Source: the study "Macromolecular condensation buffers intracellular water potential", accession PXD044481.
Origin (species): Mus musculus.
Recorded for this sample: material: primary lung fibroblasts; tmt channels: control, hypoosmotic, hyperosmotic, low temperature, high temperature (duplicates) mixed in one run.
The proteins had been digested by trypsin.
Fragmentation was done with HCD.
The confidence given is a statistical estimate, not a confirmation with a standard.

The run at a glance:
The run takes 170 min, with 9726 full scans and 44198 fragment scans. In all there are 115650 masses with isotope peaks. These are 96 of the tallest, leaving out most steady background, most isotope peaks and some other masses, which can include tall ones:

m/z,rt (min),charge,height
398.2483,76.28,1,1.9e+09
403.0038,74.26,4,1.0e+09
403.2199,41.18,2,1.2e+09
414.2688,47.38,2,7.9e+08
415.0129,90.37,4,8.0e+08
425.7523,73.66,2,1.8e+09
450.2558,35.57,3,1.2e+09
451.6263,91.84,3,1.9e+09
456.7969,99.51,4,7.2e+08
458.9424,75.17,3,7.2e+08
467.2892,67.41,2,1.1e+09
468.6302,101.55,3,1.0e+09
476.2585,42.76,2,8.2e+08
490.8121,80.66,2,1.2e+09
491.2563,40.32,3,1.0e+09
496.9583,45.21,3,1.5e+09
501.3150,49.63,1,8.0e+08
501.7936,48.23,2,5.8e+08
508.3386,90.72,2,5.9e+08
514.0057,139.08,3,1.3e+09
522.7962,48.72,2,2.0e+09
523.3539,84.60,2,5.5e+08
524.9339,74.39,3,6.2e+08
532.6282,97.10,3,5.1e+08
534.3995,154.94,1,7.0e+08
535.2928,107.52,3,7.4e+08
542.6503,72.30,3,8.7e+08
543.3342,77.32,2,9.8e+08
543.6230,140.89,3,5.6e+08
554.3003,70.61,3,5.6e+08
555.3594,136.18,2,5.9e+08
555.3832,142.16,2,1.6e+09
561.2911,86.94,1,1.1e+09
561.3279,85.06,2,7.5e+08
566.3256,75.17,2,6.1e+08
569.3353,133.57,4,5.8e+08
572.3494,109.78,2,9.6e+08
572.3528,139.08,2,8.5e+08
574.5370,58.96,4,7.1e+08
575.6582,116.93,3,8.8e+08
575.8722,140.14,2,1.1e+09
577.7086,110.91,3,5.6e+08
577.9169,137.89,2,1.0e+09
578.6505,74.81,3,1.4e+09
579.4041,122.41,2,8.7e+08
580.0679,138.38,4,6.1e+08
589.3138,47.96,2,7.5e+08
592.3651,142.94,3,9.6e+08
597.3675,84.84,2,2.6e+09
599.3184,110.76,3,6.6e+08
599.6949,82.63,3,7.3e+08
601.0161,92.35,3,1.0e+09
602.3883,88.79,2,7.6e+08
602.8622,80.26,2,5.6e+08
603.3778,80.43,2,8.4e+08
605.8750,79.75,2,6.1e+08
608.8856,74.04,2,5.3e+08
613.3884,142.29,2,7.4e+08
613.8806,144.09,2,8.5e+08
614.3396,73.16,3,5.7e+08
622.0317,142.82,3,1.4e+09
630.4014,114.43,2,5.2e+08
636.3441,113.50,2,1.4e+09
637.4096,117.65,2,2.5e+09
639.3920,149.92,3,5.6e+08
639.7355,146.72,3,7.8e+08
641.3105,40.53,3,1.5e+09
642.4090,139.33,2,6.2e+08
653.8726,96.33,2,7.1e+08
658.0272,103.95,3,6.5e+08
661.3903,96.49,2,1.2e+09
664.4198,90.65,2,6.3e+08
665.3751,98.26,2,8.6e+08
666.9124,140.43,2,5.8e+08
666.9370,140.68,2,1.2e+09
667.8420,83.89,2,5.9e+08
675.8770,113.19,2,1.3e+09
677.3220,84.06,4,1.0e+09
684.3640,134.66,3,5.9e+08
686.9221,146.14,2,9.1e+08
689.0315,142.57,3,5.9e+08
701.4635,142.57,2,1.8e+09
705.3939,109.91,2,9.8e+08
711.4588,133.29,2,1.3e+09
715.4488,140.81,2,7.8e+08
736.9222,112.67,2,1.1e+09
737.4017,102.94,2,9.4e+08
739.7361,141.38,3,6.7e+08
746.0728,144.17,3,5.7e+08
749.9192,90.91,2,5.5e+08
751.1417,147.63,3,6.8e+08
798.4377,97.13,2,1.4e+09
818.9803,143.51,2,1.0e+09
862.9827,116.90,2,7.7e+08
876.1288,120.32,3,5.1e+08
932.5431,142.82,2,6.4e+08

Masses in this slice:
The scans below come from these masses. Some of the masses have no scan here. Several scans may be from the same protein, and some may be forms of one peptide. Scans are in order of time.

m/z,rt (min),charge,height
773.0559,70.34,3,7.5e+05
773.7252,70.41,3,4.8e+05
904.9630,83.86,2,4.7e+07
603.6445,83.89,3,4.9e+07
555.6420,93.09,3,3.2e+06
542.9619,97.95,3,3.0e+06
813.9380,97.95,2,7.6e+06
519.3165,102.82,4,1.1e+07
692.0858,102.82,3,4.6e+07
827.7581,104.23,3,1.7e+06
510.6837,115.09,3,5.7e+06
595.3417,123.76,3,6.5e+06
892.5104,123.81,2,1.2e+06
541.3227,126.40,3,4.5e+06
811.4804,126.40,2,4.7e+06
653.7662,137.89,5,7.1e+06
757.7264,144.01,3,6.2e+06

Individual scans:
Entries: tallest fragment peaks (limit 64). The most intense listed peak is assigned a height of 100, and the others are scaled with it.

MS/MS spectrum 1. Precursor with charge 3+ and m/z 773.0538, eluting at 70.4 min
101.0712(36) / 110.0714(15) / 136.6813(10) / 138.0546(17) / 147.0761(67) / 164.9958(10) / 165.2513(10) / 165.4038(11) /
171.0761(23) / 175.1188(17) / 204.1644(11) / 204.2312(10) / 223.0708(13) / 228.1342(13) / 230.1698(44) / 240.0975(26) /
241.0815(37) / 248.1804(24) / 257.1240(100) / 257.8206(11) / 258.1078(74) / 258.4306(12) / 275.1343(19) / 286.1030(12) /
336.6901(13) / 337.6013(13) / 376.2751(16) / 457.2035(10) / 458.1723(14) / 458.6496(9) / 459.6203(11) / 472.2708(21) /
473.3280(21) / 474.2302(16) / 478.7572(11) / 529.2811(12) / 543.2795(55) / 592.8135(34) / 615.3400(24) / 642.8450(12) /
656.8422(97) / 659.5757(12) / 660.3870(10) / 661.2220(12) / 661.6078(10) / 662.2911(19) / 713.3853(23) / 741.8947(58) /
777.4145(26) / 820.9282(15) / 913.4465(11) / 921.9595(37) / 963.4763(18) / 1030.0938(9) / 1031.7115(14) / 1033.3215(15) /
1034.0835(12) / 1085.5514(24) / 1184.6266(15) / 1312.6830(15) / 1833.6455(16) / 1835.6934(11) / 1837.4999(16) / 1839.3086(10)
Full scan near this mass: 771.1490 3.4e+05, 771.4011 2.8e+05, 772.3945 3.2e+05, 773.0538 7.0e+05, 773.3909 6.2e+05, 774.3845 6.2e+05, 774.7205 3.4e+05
Peptide call: (+229.16)-RNDINNEVQLGASSDTVQQ
Probability: 0.99
Source protein: Isoform 2 of E3 SUMO-protein ligase PIAS2 (Pias2, Q8C5D8-2)
Ion assignments:
| m/z | ion |
|---|---|
| 147.08 | y1+ |
| 275.13 | y2+ |
| 615.34 | b3+ |
| 478.76 | b6++ |
| 1085.55 | b7+ |
| 543.28 | b7++ |
| 1184.63 | b8+ |
| 592.81 | b8++ |
| 1312.68 | b9+ |
| 656.84 | b9++ |
| 713.39 | b10++ |
| 741.89 | b11++ |
| 777.41 | b12++ |
| 820.93 | b13++ |
| 921.96 | b15++ |
| 257.12 | y2-H2O+ |
| 258.11 | y2-NH3+ |
| 913.45 | b15-NH3++ |
| 963.48 | b16-H2O++ |
| 228.13 | IN internal |
| 457.20 | NDIN internal |
| 101.07 | imm Q |
| 230.17 | whole tag |

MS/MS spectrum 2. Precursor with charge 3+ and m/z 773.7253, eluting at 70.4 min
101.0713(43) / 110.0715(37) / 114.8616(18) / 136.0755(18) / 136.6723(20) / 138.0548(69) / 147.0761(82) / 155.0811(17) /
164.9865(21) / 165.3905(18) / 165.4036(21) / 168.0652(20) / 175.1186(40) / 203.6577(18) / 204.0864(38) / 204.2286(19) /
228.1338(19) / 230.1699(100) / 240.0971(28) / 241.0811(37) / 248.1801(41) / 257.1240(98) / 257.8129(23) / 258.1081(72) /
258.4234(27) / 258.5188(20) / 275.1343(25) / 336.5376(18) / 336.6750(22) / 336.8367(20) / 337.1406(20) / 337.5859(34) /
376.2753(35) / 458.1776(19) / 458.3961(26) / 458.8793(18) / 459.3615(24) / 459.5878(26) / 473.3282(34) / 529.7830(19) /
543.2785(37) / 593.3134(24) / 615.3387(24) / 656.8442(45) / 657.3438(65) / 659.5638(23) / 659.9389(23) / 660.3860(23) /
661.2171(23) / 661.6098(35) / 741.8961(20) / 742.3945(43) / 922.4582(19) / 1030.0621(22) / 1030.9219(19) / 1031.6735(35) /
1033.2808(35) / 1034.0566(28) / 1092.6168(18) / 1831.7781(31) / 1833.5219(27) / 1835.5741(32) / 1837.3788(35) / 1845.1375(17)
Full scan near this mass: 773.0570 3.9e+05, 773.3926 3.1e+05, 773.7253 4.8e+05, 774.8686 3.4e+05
Peptide call: (+229.16)-RNDINNEVQLGASSDTVQQ at M+2
Probability: 0.90
Source protein: Isoform 2 of E3 SUMO-protein ligase PIAS2 (Pias2, Q8C5D8-2)
Ion assignments:
| m/z | ion |
|---|---|
| 147.08 | y1+ |
| 275.13 | y2+ |
| 615.34 | b3+ |
| 543.28 | b7++ |
| 656.84 | b9++ |
| 741.90 | b11++ |
| 257.12 | y2-H2O+ |
| 258.11 | y2-NH3+ |
| 101.07 | imm Q |
| 230.17 | whole tag |
| 657.34 | b9++ isotope |
| 742.39 | b11++ isotope |

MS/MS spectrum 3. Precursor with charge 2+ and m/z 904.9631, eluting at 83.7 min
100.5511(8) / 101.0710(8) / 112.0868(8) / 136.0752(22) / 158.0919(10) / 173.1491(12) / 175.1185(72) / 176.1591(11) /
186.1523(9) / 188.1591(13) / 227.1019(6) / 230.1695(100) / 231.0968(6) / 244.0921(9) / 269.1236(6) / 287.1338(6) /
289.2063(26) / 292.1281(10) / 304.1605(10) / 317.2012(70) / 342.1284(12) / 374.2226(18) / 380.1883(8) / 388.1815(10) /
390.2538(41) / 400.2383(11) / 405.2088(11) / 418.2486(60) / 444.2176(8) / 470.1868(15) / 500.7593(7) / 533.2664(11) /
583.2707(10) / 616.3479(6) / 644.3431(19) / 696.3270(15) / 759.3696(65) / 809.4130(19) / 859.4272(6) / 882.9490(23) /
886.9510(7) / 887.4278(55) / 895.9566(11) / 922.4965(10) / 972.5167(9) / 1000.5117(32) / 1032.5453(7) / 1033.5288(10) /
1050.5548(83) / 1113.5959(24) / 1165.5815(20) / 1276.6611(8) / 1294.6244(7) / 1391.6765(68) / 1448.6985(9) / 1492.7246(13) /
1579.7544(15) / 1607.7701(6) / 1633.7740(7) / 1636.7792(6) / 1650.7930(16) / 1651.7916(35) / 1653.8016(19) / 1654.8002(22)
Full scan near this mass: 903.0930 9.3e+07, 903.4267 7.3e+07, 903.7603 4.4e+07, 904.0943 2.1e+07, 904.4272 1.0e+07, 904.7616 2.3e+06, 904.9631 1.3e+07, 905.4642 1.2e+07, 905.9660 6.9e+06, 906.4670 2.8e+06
Peptide call: (+229.16)-STPEDQILYQTER
Probability: 0.99
Source protein: Malectin (Mlec, Q6ZQI3)
Ion assignments:
| m/z | ion |
|---|---|
| 175.12 | y1+ |
| 304.16 | y2+ |
| 405.21 | y3+ |
| 533.27 | y4+ |
| 696.33 | y5+ |
| 809.41 | y6+ |
| 922.50 | y7+ |
| 1050.55 | y8+ |
| 1165.58 | y9+ |
| 1294.62 | y10+ |
| 1391.68 | y11+ |
| 1492.72 | y12+ |
| 317.20 | b1+ |
| 418.25 | b2+ |
| 644.34 | b4+ |
| 759.37 | b5+ |
| 887.43 | b6+ |
| 1000.51 | b7+ |
| 1113.60 | b8+ |
| 1276.66 | b9+ |
| 158.09 | y1-NH3+ |
| 287.13 | y2-NH3+ |
| 388.18 | y3-NH3+ |
| 1032.55 | y8-H2O+ |
| 1033.53 | y8-NH3+ |
| 400.24 | b2-H2O+ |
| 289.21 | a1+ |
| 390.25 | a2+ |
| 616.35 | a4+ |
| 972.52 | a7+ |
| 895.96 | p-H2O++ |
| 227.10 | PE internal |
| 231.10 | TE internal |
| 244.09 | DQ internal |
| 292.13 | YQ internal |
| 342.13 | PED internal |
| 470.19 | PEDQ internal |
| 583.27 | PEDQI internal |
| 101.07 | imm Q |
| 112.09 | imm R-NH3 |
| 136.08 | imm Y |
| 230.17 | whole tag |

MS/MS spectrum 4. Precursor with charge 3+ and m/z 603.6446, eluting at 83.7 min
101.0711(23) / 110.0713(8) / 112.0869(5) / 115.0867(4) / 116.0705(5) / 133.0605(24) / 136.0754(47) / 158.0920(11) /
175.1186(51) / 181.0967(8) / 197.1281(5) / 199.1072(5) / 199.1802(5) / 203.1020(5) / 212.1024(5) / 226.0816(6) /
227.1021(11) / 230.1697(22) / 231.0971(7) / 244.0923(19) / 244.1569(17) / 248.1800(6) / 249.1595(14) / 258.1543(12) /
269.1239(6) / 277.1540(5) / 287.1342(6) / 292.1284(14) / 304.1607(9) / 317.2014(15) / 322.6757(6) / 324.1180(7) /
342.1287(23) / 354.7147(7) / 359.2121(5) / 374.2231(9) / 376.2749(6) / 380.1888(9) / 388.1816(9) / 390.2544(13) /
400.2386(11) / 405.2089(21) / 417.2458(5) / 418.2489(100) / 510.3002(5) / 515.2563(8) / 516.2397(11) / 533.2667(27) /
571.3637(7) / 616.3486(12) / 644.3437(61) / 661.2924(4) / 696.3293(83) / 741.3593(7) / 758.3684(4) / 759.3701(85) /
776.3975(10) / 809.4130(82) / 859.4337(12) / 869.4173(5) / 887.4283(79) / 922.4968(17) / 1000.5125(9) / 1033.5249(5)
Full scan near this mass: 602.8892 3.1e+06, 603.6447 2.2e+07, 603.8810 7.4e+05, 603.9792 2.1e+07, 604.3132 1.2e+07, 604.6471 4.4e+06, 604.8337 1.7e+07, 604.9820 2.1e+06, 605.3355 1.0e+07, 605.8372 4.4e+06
The same neutral mass as scan 3, at another charge and at about the same time. Shared peaks include scan 3's b7+, y1+, y2+, y3+, y4+, y5+, y6+ and y7+.
Peptide call: (+229.16)-STPEDQILYQTER
Probability: 0.99
Source protein: Malectin (Mlec, Q6ZQI3)
Ion assignments:
| m/z | ion |
|---|---|
| 175.12 | y1+ |
| 304.16 | y2+ |
| 405.21 | y3+ |
| 533.27 | y4+ |
| 696.33 | y5+ |
| 809.41 | y6+ |
| 922.50 | y7+ |
| 317.20 | b1+ |
| 418.25 | b2+ |
| 644.34 | b4+ |
| 759.37 | b5+ |
| 887.43 | b6+ |
| 1000.51 | b7+ |
| 158.09 | y1-NH3+ |
| 287.13 | y2-NH3+ |
| 388.18 | y3-NH3+ |
| 515.26 | y4-H2O+ |
| 516.24 | y4-NH3+ |
| 1033.52 | y8-NH3+ |
| 400.24 | b2-H2O+ |
| 741.36 | b5-H2O+ |
| 869.42 | b6-H2O+ |
| 390.25 | a2+ |
| 616.35 | a4+ |
| 859.43 | a6+ |
| 181.10 | TP-H2O internal |
| 199.11 | TP internal |
| 203.10 | TE-CO internal |
| 227.10 | PE internal |
| 231.10 | TE internal |
| 244.09 | DQ internal |
| 249.16 | LY-CO internal |
| 277.15 | LY internal |
| 292.13 | YQ internal |
| 324.12 | PED-H2O internal |
| 342.13 | PED internal |
| 101.07 | imm Q |
| 112.09 | imm R-NH3 |
| 136.08 | imm Y |
| 230.17 | whole tag |

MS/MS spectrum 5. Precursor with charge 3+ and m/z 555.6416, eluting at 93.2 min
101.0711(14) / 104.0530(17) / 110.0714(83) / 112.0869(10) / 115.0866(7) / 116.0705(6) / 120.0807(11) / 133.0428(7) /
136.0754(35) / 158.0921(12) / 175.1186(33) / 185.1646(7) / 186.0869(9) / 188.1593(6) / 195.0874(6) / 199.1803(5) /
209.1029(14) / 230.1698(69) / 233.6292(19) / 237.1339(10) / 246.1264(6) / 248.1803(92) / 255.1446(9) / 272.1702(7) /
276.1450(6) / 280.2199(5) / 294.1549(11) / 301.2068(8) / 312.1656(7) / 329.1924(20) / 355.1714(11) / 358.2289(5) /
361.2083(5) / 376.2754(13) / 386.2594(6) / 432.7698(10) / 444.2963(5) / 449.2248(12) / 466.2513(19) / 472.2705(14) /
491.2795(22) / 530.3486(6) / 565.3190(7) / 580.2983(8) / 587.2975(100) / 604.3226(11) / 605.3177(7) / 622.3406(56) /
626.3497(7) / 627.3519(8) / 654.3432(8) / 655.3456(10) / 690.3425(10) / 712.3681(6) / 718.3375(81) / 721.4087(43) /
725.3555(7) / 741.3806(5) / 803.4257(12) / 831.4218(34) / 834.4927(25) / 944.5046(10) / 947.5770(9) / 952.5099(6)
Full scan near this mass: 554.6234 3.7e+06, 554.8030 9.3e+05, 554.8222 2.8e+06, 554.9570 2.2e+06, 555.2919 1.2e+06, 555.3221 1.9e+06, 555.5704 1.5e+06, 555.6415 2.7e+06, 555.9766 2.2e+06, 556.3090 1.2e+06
Peptide call: (+229.16)-AGNN(+0.98)MLLVGVHGPR
Probability: 0.98
Source protein: Filamin-A (Flna, Q8BTM8)
Ion assignments:
| m/z | ion |
|---|---|
| 175.12 | y1+ |
| 272.17 | y2+ |
| 329.19 | y3+ |
| 466.25 | y4+ |
| 233.63 | y4++ |
| 565.32 | y5+ |
| 622.34 | y6+ |
| 721.41 | y7+ |
| 361.21 | y7++ |
| 834.49 | y8+ |
| 947.58 | y9+ |
| 654.34 | y12++ |
| 301.21 | b1+ |
| 358.23 | b2+ |
| 472.27 | b3+ |
| 587.30 | b4+ |
| 718.34 | b5+ |
| 831.42 | b6+ |
| 944.50 | b7+ |
| 158.09 | y1-NH3+ |
| 255.14 | y2-NH3+ |
| 312.17 | y3-NH3+ |
| 449.22 | y4-NH3+ |
| 605.32 | y6-NH3+ |
| 690.34 | a5+ |
| 803.43 | a6+ |
| 195.09 | HG internal |
| 237.13 | VH internal |
| 294.15 | GVH internal |
| 104.05 | imm M |
| 110.07 | imm H |
| 112.09 | imm R-NH3 |
| 230.17 | whole tag |

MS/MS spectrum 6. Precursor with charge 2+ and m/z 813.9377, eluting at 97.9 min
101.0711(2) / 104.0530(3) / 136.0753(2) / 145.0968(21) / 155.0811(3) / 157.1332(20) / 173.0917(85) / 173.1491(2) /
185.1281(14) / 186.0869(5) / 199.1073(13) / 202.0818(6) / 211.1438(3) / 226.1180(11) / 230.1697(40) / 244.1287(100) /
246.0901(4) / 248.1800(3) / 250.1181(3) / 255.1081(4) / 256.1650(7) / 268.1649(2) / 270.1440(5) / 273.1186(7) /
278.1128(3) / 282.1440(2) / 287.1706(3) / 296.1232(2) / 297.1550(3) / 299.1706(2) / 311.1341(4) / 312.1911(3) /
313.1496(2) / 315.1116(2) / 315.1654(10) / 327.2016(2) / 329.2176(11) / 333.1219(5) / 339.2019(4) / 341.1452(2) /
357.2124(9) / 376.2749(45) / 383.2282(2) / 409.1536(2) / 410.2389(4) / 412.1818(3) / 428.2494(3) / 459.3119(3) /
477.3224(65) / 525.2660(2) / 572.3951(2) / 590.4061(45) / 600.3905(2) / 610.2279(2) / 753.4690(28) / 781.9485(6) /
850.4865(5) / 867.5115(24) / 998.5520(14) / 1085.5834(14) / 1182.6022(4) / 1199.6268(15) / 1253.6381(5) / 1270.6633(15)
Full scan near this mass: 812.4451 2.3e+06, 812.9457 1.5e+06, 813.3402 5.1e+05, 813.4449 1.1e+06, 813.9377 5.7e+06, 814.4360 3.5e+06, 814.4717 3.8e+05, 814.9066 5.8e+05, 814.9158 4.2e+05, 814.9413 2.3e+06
Peptide call: TAAIANSMNYLTK(+229.16)
Probability: 0.99
Source protein: UDP-glucose:glycoprotein glucosyltransferase 1 (Uggt1, Q6P5E4)
Ion assignments:
| m/z | ion |
|---|---|
| 376.27 | y1+ |
| 477.32 | y2+ |
| 590.41 | y3+ |
| 753.47 | y4+ |
| 867.51 | y5+ |
| 998.55 | y6+ |
| 1085.58 | y7+ |
| 1199.63 | y8+ |
| 1270.66 | y9+ |
| 173.09 | b2+ |
| 244.13 | b3+ |
| 357.21 | b4+ |
| 428.25 | b5+ |
| 459.31 | y2-H2O+ |
| 572.40 | y3-H2O+ |
| 850.49 | y5-NH3+ |
| 1182.60 | y8-NH3+ |
| 1253.64 | y9-NH3+ |
| 155.08 | b2-H2O+ |
| 226.12 | b3-H2O+ |
| 339.20 | b4-H2O+ |
| 410.24 | b5-H2O+ |
| 525.27 | b6-NH3+ |
| 145.10 | a2+ |
| 329.22 | a4+ |
| 157.13 | AI-CO internal |
| 185.13 | AI internal |
| 186.09 | AN internal |
| 202.08 | NS internal |
| 246.09 | MN internal |
| 250.12 | NY-CO internal |
| 255.11 | ANS-H2O internal |
| 256.17 | AAI internal |
| 273.12 | ANS internal |
| 278.11 | NY internal |
| 299.17 | IAN internal |
| 315.11 | NSM-H2O internal |
| 327.20 | AAIA internal |
| 333.12 | NSM internal |
| 409.15 | MNY internal |
| 104.05 | imm M |
| 136.08 | imm Y |
| 230.17 | whole tag |

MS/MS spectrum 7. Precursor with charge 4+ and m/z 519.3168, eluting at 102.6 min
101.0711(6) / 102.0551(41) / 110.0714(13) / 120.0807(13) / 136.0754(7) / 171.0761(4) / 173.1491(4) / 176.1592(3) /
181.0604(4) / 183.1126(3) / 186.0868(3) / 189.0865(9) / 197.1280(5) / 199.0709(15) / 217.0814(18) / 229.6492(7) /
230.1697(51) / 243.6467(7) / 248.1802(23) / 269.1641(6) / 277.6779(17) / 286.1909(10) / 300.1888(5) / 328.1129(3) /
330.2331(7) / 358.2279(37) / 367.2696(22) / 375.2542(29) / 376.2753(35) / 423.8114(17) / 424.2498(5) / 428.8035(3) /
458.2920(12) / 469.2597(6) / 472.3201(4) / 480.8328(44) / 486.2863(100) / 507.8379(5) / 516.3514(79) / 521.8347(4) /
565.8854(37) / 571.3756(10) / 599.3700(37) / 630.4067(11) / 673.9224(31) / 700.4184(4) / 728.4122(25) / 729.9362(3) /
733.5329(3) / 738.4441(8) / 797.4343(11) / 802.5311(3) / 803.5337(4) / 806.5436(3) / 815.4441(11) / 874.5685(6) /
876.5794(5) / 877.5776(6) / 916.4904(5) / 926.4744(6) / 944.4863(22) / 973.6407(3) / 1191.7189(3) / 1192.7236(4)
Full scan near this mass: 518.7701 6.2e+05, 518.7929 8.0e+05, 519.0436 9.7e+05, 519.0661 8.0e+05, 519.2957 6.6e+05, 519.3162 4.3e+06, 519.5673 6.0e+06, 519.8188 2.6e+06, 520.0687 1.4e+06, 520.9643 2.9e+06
Peptide call: (+229.16)-QQIESEVANLK(+229.16)K(+229.16)
Probability: 0.99
Source protein: COP9 signalosome complex subunit 7a (Cops7a, Q9CZ04)
Ion assignments:
| m/z | ion |
|---|---|
| 376.28 | y1+ |
| 733.53 | y2+ |
| 367.27 | y2++ |
| 423.81 | y3++ |
| 480.83 | y4++ |
| 516.35 | y5++ |
| 565.89 | y6++ |
| 630.41 | y7++ |
| 673.92 | y8++ |
| 738.44 | y9++ |
| 358.23 | b1+ |
| 486.29 | b2+ |
| 599.37 | b3+ |
| 728.41 | b4+ |
| 815.44 | b5+ |
| 944.49 | b6+ |
| 472.32 | y4-NH3++ |
| 507.84 | y5-NH3++ |
| 729.94 | y9-NH3++ |
| 469.26 | b2-NH3+ |
| 797.43 | b5-H2O+ |
| 926.47 | b6-H2O+ |
| 330.23 | a1+ |
| 458.29 | a2+ |
| 571.38 | a3+ |
| 700.42 | a4+ |
| 916.49 | a6+ |
| 186.09 | AN internal |
| 189.09 | ES-CO internal |
| 199.07 | ES-H2O internal |
| 217.08 | ES internal |
| 101.07 | imm Q |
| 102.06 | imm E |
| 230.17 | whole tag |

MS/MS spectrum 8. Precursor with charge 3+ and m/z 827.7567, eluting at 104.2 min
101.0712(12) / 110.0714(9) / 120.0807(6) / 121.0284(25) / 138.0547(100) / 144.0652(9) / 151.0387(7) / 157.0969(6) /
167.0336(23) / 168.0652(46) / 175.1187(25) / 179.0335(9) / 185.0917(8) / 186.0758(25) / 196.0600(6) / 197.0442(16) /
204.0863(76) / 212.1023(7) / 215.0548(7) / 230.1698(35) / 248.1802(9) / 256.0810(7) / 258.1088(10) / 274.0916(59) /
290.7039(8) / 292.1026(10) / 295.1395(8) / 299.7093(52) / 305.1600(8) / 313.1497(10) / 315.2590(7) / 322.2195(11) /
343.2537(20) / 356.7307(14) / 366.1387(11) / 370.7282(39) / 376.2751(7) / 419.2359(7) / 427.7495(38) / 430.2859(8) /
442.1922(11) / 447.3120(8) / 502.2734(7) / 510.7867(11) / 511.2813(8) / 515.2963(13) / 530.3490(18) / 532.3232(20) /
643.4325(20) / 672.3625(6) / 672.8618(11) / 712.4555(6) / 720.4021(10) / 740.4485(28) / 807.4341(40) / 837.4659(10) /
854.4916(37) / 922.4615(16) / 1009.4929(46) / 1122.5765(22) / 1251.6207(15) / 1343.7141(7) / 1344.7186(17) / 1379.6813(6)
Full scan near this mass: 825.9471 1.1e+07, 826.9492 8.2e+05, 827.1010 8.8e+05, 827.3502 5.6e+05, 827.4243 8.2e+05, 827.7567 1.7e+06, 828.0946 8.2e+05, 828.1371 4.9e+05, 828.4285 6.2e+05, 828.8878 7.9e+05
Peptide call: (+229.16)-ISM(+15.99)INNPSQEISDSSTPIFR
Probability: 0.99
Source protein: UDP-glucose:glycoprotein glucosyltransferase 1 (Uggt1, Q6P5E4)
Ion assignments:
| m/z | ion |
|---|---|
| 175.12 | y1+ |
| 532.32 | y4+ |
| 720.40 | y6+ |
| 807.43 | y7+ |
| 922.46 | y8+ |
| 1009.49 | y9+ |
| 1122.58 | y10+ |
| 1251.62 | y11+ |
| 1379.68 | y12+ |
| 343.25 | b1+ |
| 430.29 | b2+ |
| 305.16 | y2-NH3+ |
| 515.30 | y4-NH3+ |
| 740.45 | b5-CH4SO+ |
| 854.49 | b6-CH4SO+ |
| 315.26 | a1+ |
| 295.14 | PSQ-H2O internal |
| 313.15 | PSQ internal |
| 442.19 | PSQE internal |
| 101.07 | imm Q |
| 120.08 | imm F |
| 230.17 | whole tag |

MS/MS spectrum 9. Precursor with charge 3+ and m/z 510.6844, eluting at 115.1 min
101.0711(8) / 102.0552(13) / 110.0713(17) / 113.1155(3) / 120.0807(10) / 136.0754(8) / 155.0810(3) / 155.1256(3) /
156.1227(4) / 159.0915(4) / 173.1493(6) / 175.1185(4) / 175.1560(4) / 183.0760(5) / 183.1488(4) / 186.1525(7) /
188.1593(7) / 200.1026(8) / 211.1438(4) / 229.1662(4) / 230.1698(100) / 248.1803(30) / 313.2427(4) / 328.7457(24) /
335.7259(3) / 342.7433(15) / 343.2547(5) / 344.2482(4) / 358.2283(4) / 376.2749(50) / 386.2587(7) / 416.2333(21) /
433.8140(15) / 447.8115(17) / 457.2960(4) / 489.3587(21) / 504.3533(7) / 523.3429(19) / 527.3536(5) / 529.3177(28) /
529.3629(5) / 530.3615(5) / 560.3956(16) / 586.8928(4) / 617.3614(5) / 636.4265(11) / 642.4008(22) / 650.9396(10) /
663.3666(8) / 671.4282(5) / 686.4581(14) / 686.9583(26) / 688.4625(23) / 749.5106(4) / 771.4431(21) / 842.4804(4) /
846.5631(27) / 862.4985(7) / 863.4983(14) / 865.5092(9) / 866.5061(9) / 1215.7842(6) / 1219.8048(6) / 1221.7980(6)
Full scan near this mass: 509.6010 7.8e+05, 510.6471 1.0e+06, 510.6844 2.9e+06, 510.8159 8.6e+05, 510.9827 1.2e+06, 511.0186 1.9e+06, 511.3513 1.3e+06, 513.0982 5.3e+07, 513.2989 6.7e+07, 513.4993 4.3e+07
Peptide call: (+229.16)-PK(+229.16)PLLFK(+229.16)
Probability: 0.99
Source protein: UDP-glucose:glycoprotein glucosyltransferase 1 (Uggt1, Q6P5E4) (or a close relative)
Ion assignments:
| m/z | ion |
|---|---|
| 376.27 | y1+ |
| 523.34 | y2+ |
| 636.43 | y3+ |
| 749.51 | y4+ |
| 846.56 | y5+ |
| 342.74 | b2++ |
| 447.81 | b4++ |
| 504.35 | b5++ |
| 120.08 | imm F |
| 230.17 | whole tag |

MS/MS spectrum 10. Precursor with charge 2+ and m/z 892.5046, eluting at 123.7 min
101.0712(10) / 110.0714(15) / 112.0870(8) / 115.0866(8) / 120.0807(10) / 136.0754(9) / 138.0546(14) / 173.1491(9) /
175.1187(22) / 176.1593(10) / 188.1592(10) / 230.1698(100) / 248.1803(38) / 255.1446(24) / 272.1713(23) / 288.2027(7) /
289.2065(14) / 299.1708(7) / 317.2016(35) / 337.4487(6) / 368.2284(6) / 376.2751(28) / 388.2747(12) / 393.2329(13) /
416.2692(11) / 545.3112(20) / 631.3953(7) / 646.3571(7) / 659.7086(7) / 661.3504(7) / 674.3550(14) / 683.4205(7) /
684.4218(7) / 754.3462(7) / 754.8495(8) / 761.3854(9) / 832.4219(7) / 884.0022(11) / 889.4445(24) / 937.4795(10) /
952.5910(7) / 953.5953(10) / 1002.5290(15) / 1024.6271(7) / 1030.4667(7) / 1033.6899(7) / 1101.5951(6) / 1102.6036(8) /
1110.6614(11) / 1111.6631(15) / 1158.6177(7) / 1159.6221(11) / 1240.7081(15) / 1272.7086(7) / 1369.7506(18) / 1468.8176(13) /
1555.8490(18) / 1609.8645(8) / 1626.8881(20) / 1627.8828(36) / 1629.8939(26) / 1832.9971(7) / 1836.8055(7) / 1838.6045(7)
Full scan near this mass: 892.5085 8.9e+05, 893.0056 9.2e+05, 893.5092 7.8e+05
Peptide call: (+229.16)-SVEESAGLVGLQLPR
Probability: 0.99
Source protein: Protein FMC1 homolog (Fmc1, Q9CR13)
Ion assignments:
| m/z | ion |
|---|---|
| 175.12 | y1+ |
| 272.17 | y2+ |
| 683.42 | y6+ |
| 952.59 | y9+ |
| 1110.66 | y11+ |
| 317.20 | b1+ |
| 416.27 | b2+ |
| 545.31 | b3+ |
| 674.36 | b4+ |
| 761.39 | b5+ |
| 832.42 | b6+ |
| 889.44 | b7+ |
| 1002.53 | b8+ |
| 1101.60 | b9+ |
| 1158.62 | b10+ |
| 255.14 | y2-NH3+ |
| 368.23 | y3-NH3+ |
| 289.21 | a1+ |
| 388.27 | a2+ |
| 646.36 | a4+ |
| 884.00 | p-NH3++ |
| 299.17 | GLQ internal |
| 101.07 | imm Q |
| 112.09 | imm R-NH3 |
| 230.17 | whole tag |
| 1102.60 | b9+ isotope |
| 1111.66 | y11+ isotope |

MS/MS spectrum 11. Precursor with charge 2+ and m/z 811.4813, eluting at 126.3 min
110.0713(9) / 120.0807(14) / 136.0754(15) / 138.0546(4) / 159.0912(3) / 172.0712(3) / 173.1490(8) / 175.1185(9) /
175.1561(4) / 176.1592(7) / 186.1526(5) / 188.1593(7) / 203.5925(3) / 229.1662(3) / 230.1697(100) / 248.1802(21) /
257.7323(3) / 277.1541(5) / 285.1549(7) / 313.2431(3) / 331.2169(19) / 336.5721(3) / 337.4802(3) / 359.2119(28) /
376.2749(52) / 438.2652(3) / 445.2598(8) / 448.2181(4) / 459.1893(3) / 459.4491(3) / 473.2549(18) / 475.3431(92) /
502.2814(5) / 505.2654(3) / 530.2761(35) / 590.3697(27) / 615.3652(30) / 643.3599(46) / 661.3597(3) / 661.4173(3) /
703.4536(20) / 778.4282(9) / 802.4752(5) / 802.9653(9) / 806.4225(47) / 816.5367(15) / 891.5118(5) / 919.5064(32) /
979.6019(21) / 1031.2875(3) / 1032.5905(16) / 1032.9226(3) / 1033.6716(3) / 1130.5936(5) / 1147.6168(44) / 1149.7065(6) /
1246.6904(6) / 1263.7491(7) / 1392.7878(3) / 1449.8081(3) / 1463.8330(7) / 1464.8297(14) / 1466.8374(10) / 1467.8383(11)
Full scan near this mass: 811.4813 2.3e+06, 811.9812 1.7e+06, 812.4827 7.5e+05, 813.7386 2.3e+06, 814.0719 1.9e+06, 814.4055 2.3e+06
Peptide call: (+229.16)-ENGIYLIDVK(+229.16)
Probability: 0.99
Source protein: Filamin-A (Flna, Q8BTM8)
Ion assignments:
| m/z | ion |
|---|---|
| 376.27 | y1+ |
| 475.34 | y2+ |
| 590.37 | y3+ |
| 703.45 | y4+ |
| 816.54 | y5+ |
| 979.60 | y6+ |
| 1149.71 | y8+ |
| 1263.75 | y9+ |
| 359.21 | b1+ |
| 473.25 | b2+ |
| 530.28 | b3+ |
| 643.36 | b4+ |
| 806.42 | b5+ |
| 919.51 | b6+ |
| 1032.59 | b7+ |
| 1147.62 | b8+ |
| 1246.69 | b9+ |
| 1130.59 | b8-NH3+ |
| 331.22 | a1+ |
| 445.26 | a2+ |
| 502.28 | a3+ |
| 615.37 | a4+ |
| 778.43 | a5+ |
| 891.51 | a6+ |
| 802.48 | p-H2O++ |
| 802.97 | p-NH3++ |
| 172.07 | NG internal |
| 277.15 | IY internal |
| 285.15 | NGI internal |
| 448.22 | NGIY internal |
| 505.27 | YLID internal |
| 136.08 | imm Y |
| 230.17 | whole tag |

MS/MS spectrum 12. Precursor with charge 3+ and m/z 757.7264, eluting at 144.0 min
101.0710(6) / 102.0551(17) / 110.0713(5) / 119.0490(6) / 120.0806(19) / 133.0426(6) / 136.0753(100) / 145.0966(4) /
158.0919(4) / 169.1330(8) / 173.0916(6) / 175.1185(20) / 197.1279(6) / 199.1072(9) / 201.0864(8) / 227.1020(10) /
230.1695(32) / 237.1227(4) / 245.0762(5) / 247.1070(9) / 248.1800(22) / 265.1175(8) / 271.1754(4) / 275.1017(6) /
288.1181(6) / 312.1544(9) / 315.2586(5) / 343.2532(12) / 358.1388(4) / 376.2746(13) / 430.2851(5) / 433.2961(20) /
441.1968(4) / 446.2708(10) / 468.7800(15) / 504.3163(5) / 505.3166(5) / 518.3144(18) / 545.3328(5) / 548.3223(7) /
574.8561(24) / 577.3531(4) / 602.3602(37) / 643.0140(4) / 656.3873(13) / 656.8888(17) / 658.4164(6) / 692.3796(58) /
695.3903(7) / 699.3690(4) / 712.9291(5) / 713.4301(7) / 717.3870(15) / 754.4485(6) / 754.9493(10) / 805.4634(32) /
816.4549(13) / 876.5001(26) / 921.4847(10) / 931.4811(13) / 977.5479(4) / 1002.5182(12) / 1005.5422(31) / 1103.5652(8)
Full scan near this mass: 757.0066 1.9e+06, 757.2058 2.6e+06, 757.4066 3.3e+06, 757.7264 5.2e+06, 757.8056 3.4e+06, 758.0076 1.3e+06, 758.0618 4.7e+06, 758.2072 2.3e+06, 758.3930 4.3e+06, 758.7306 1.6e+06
Peptide call: (+229.16)-ISFDLAEYTADVDGVGTLR
Probability: 0.99
Source protein: GDP-mannose 4,6 dehydratase (Gmds, Q8K0C9)
Ion assignments:
| m/z | ion |
|---|---|
| 175.12 | y1+ |
| 446.27 | y4+ |
| 602.36 | y6+ |
| 717.39 | y7+ |
| 816.45 | y8+ |
| 931.48 | y9+ |
| 1002.52 | y10+ |
| 1103.57 | y11+ |
| 343.25 | b1+ |
| 430.29 | b2+ |
| 577.35 | b3+ |
| 692.38 | b4+ |
| 805.46 | b5+ |
| 876.50 | b6+ |
| 1005.54 | b7+ |
| 158.09 | y1-NH3+ |
| 271.18 | y2-NH3+ |
| 315.26 | a1+ |
| 977.55 | a7+ |
| 145.10 | TA-CO internal |
| 173.09 | TA internal |
| 201.09 | AE internal |
| 237.12 | YT-CO internal |
| 247.11 | YT-H2O internal |
| 265.12 | YT internal |
| 288.12 | TAD internal |
| 102.06 | imm E |
| 120.08 | imm F |
| 136.08 | imm Y |
| 230.17 | whole tag |

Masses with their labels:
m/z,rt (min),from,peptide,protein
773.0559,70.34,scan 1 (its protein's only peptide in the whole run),(+229.16)-RNDINNEVQLGASSDTVQQ,Pias2 (rests on one peptide)
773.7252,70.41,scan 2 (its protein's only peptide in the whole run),(+229.16)-RNDINNEVQLGASSDTVQQ at M+2,Pias2 (rests on one peptide)
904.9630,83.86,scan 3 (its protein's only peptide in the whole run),(+229.16)-STPEDQILYQTER,Mlec (rests on one peptide)
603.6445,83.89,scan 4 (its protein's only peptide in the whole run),(+229.16)-STPEDQILYQTER,Mlec (rests on one peptide)
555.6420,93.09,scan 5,(+229.16)-AGNN(+0.98)MLLVGVHGPR,Flna
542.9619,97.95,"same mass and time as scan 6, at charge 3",TAAIANSMNYLTK(+229.16),Uggt1
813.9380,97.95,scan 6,TAAIANSMNYLTK(+229.16),Uggt1
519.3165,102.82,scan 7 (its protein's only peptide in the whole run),(+229.16)-QQIESEVANLK(+229.16)K(+229.16),Cops7a (rests on one peptide)
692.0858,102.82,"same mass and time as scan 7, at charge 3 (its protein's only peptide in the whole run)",(+229.16)-QQIESEVANLK(+229.16)K(+229.16),Cops7a (rests on one peptide)
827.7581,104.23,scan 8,(+229.16)-ISM(+15.99)INNPSQEISDSSTPIFR,Uggt1
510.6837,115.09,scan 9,(+229.16)-PK(+229.16)PLLFK(+229.16),Uggt1 (or a close relative)
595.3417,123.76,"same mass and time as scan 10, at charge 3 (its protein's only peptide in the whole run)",(+229.16)-SVEESAGLVGLQLPR,Fmc1 (rests on one peptide)
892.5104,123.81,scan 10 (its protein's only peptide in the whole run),(+229.16)-SVEESAGLVGLQLPR,Fmc1 (rests on one peptide)
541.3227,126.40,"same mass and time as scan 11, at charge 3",(+229.16)-ENGIYLIDVK(+229.16),Flna
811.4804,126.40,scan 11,(+229.16)-ENGIYLIDVK(+229.16),Flna
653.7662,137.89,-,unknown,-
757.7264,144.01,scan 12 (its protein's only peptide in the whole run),(+229.16)-ISFDLAEYTADVDGVGTLR,Gmds (rests on one peptide)

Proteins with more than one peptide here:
- Scans 5 and 11: 2 peptides of Filamin-A (Flna, Q8BTM8). These scans cover residues 2396-2405 and 2585-2598 of its 2647 residues.
- Scans 6, 8 and 9: 3 peptides of UDP-glucose:glycoprotein glucosyltransferase 1 (Uggt1, Q6P5E4). These scans cover residues 175-181, 732-744 and 793-812 of its 1551 residues. 1 of the peptides could also come from a close relative.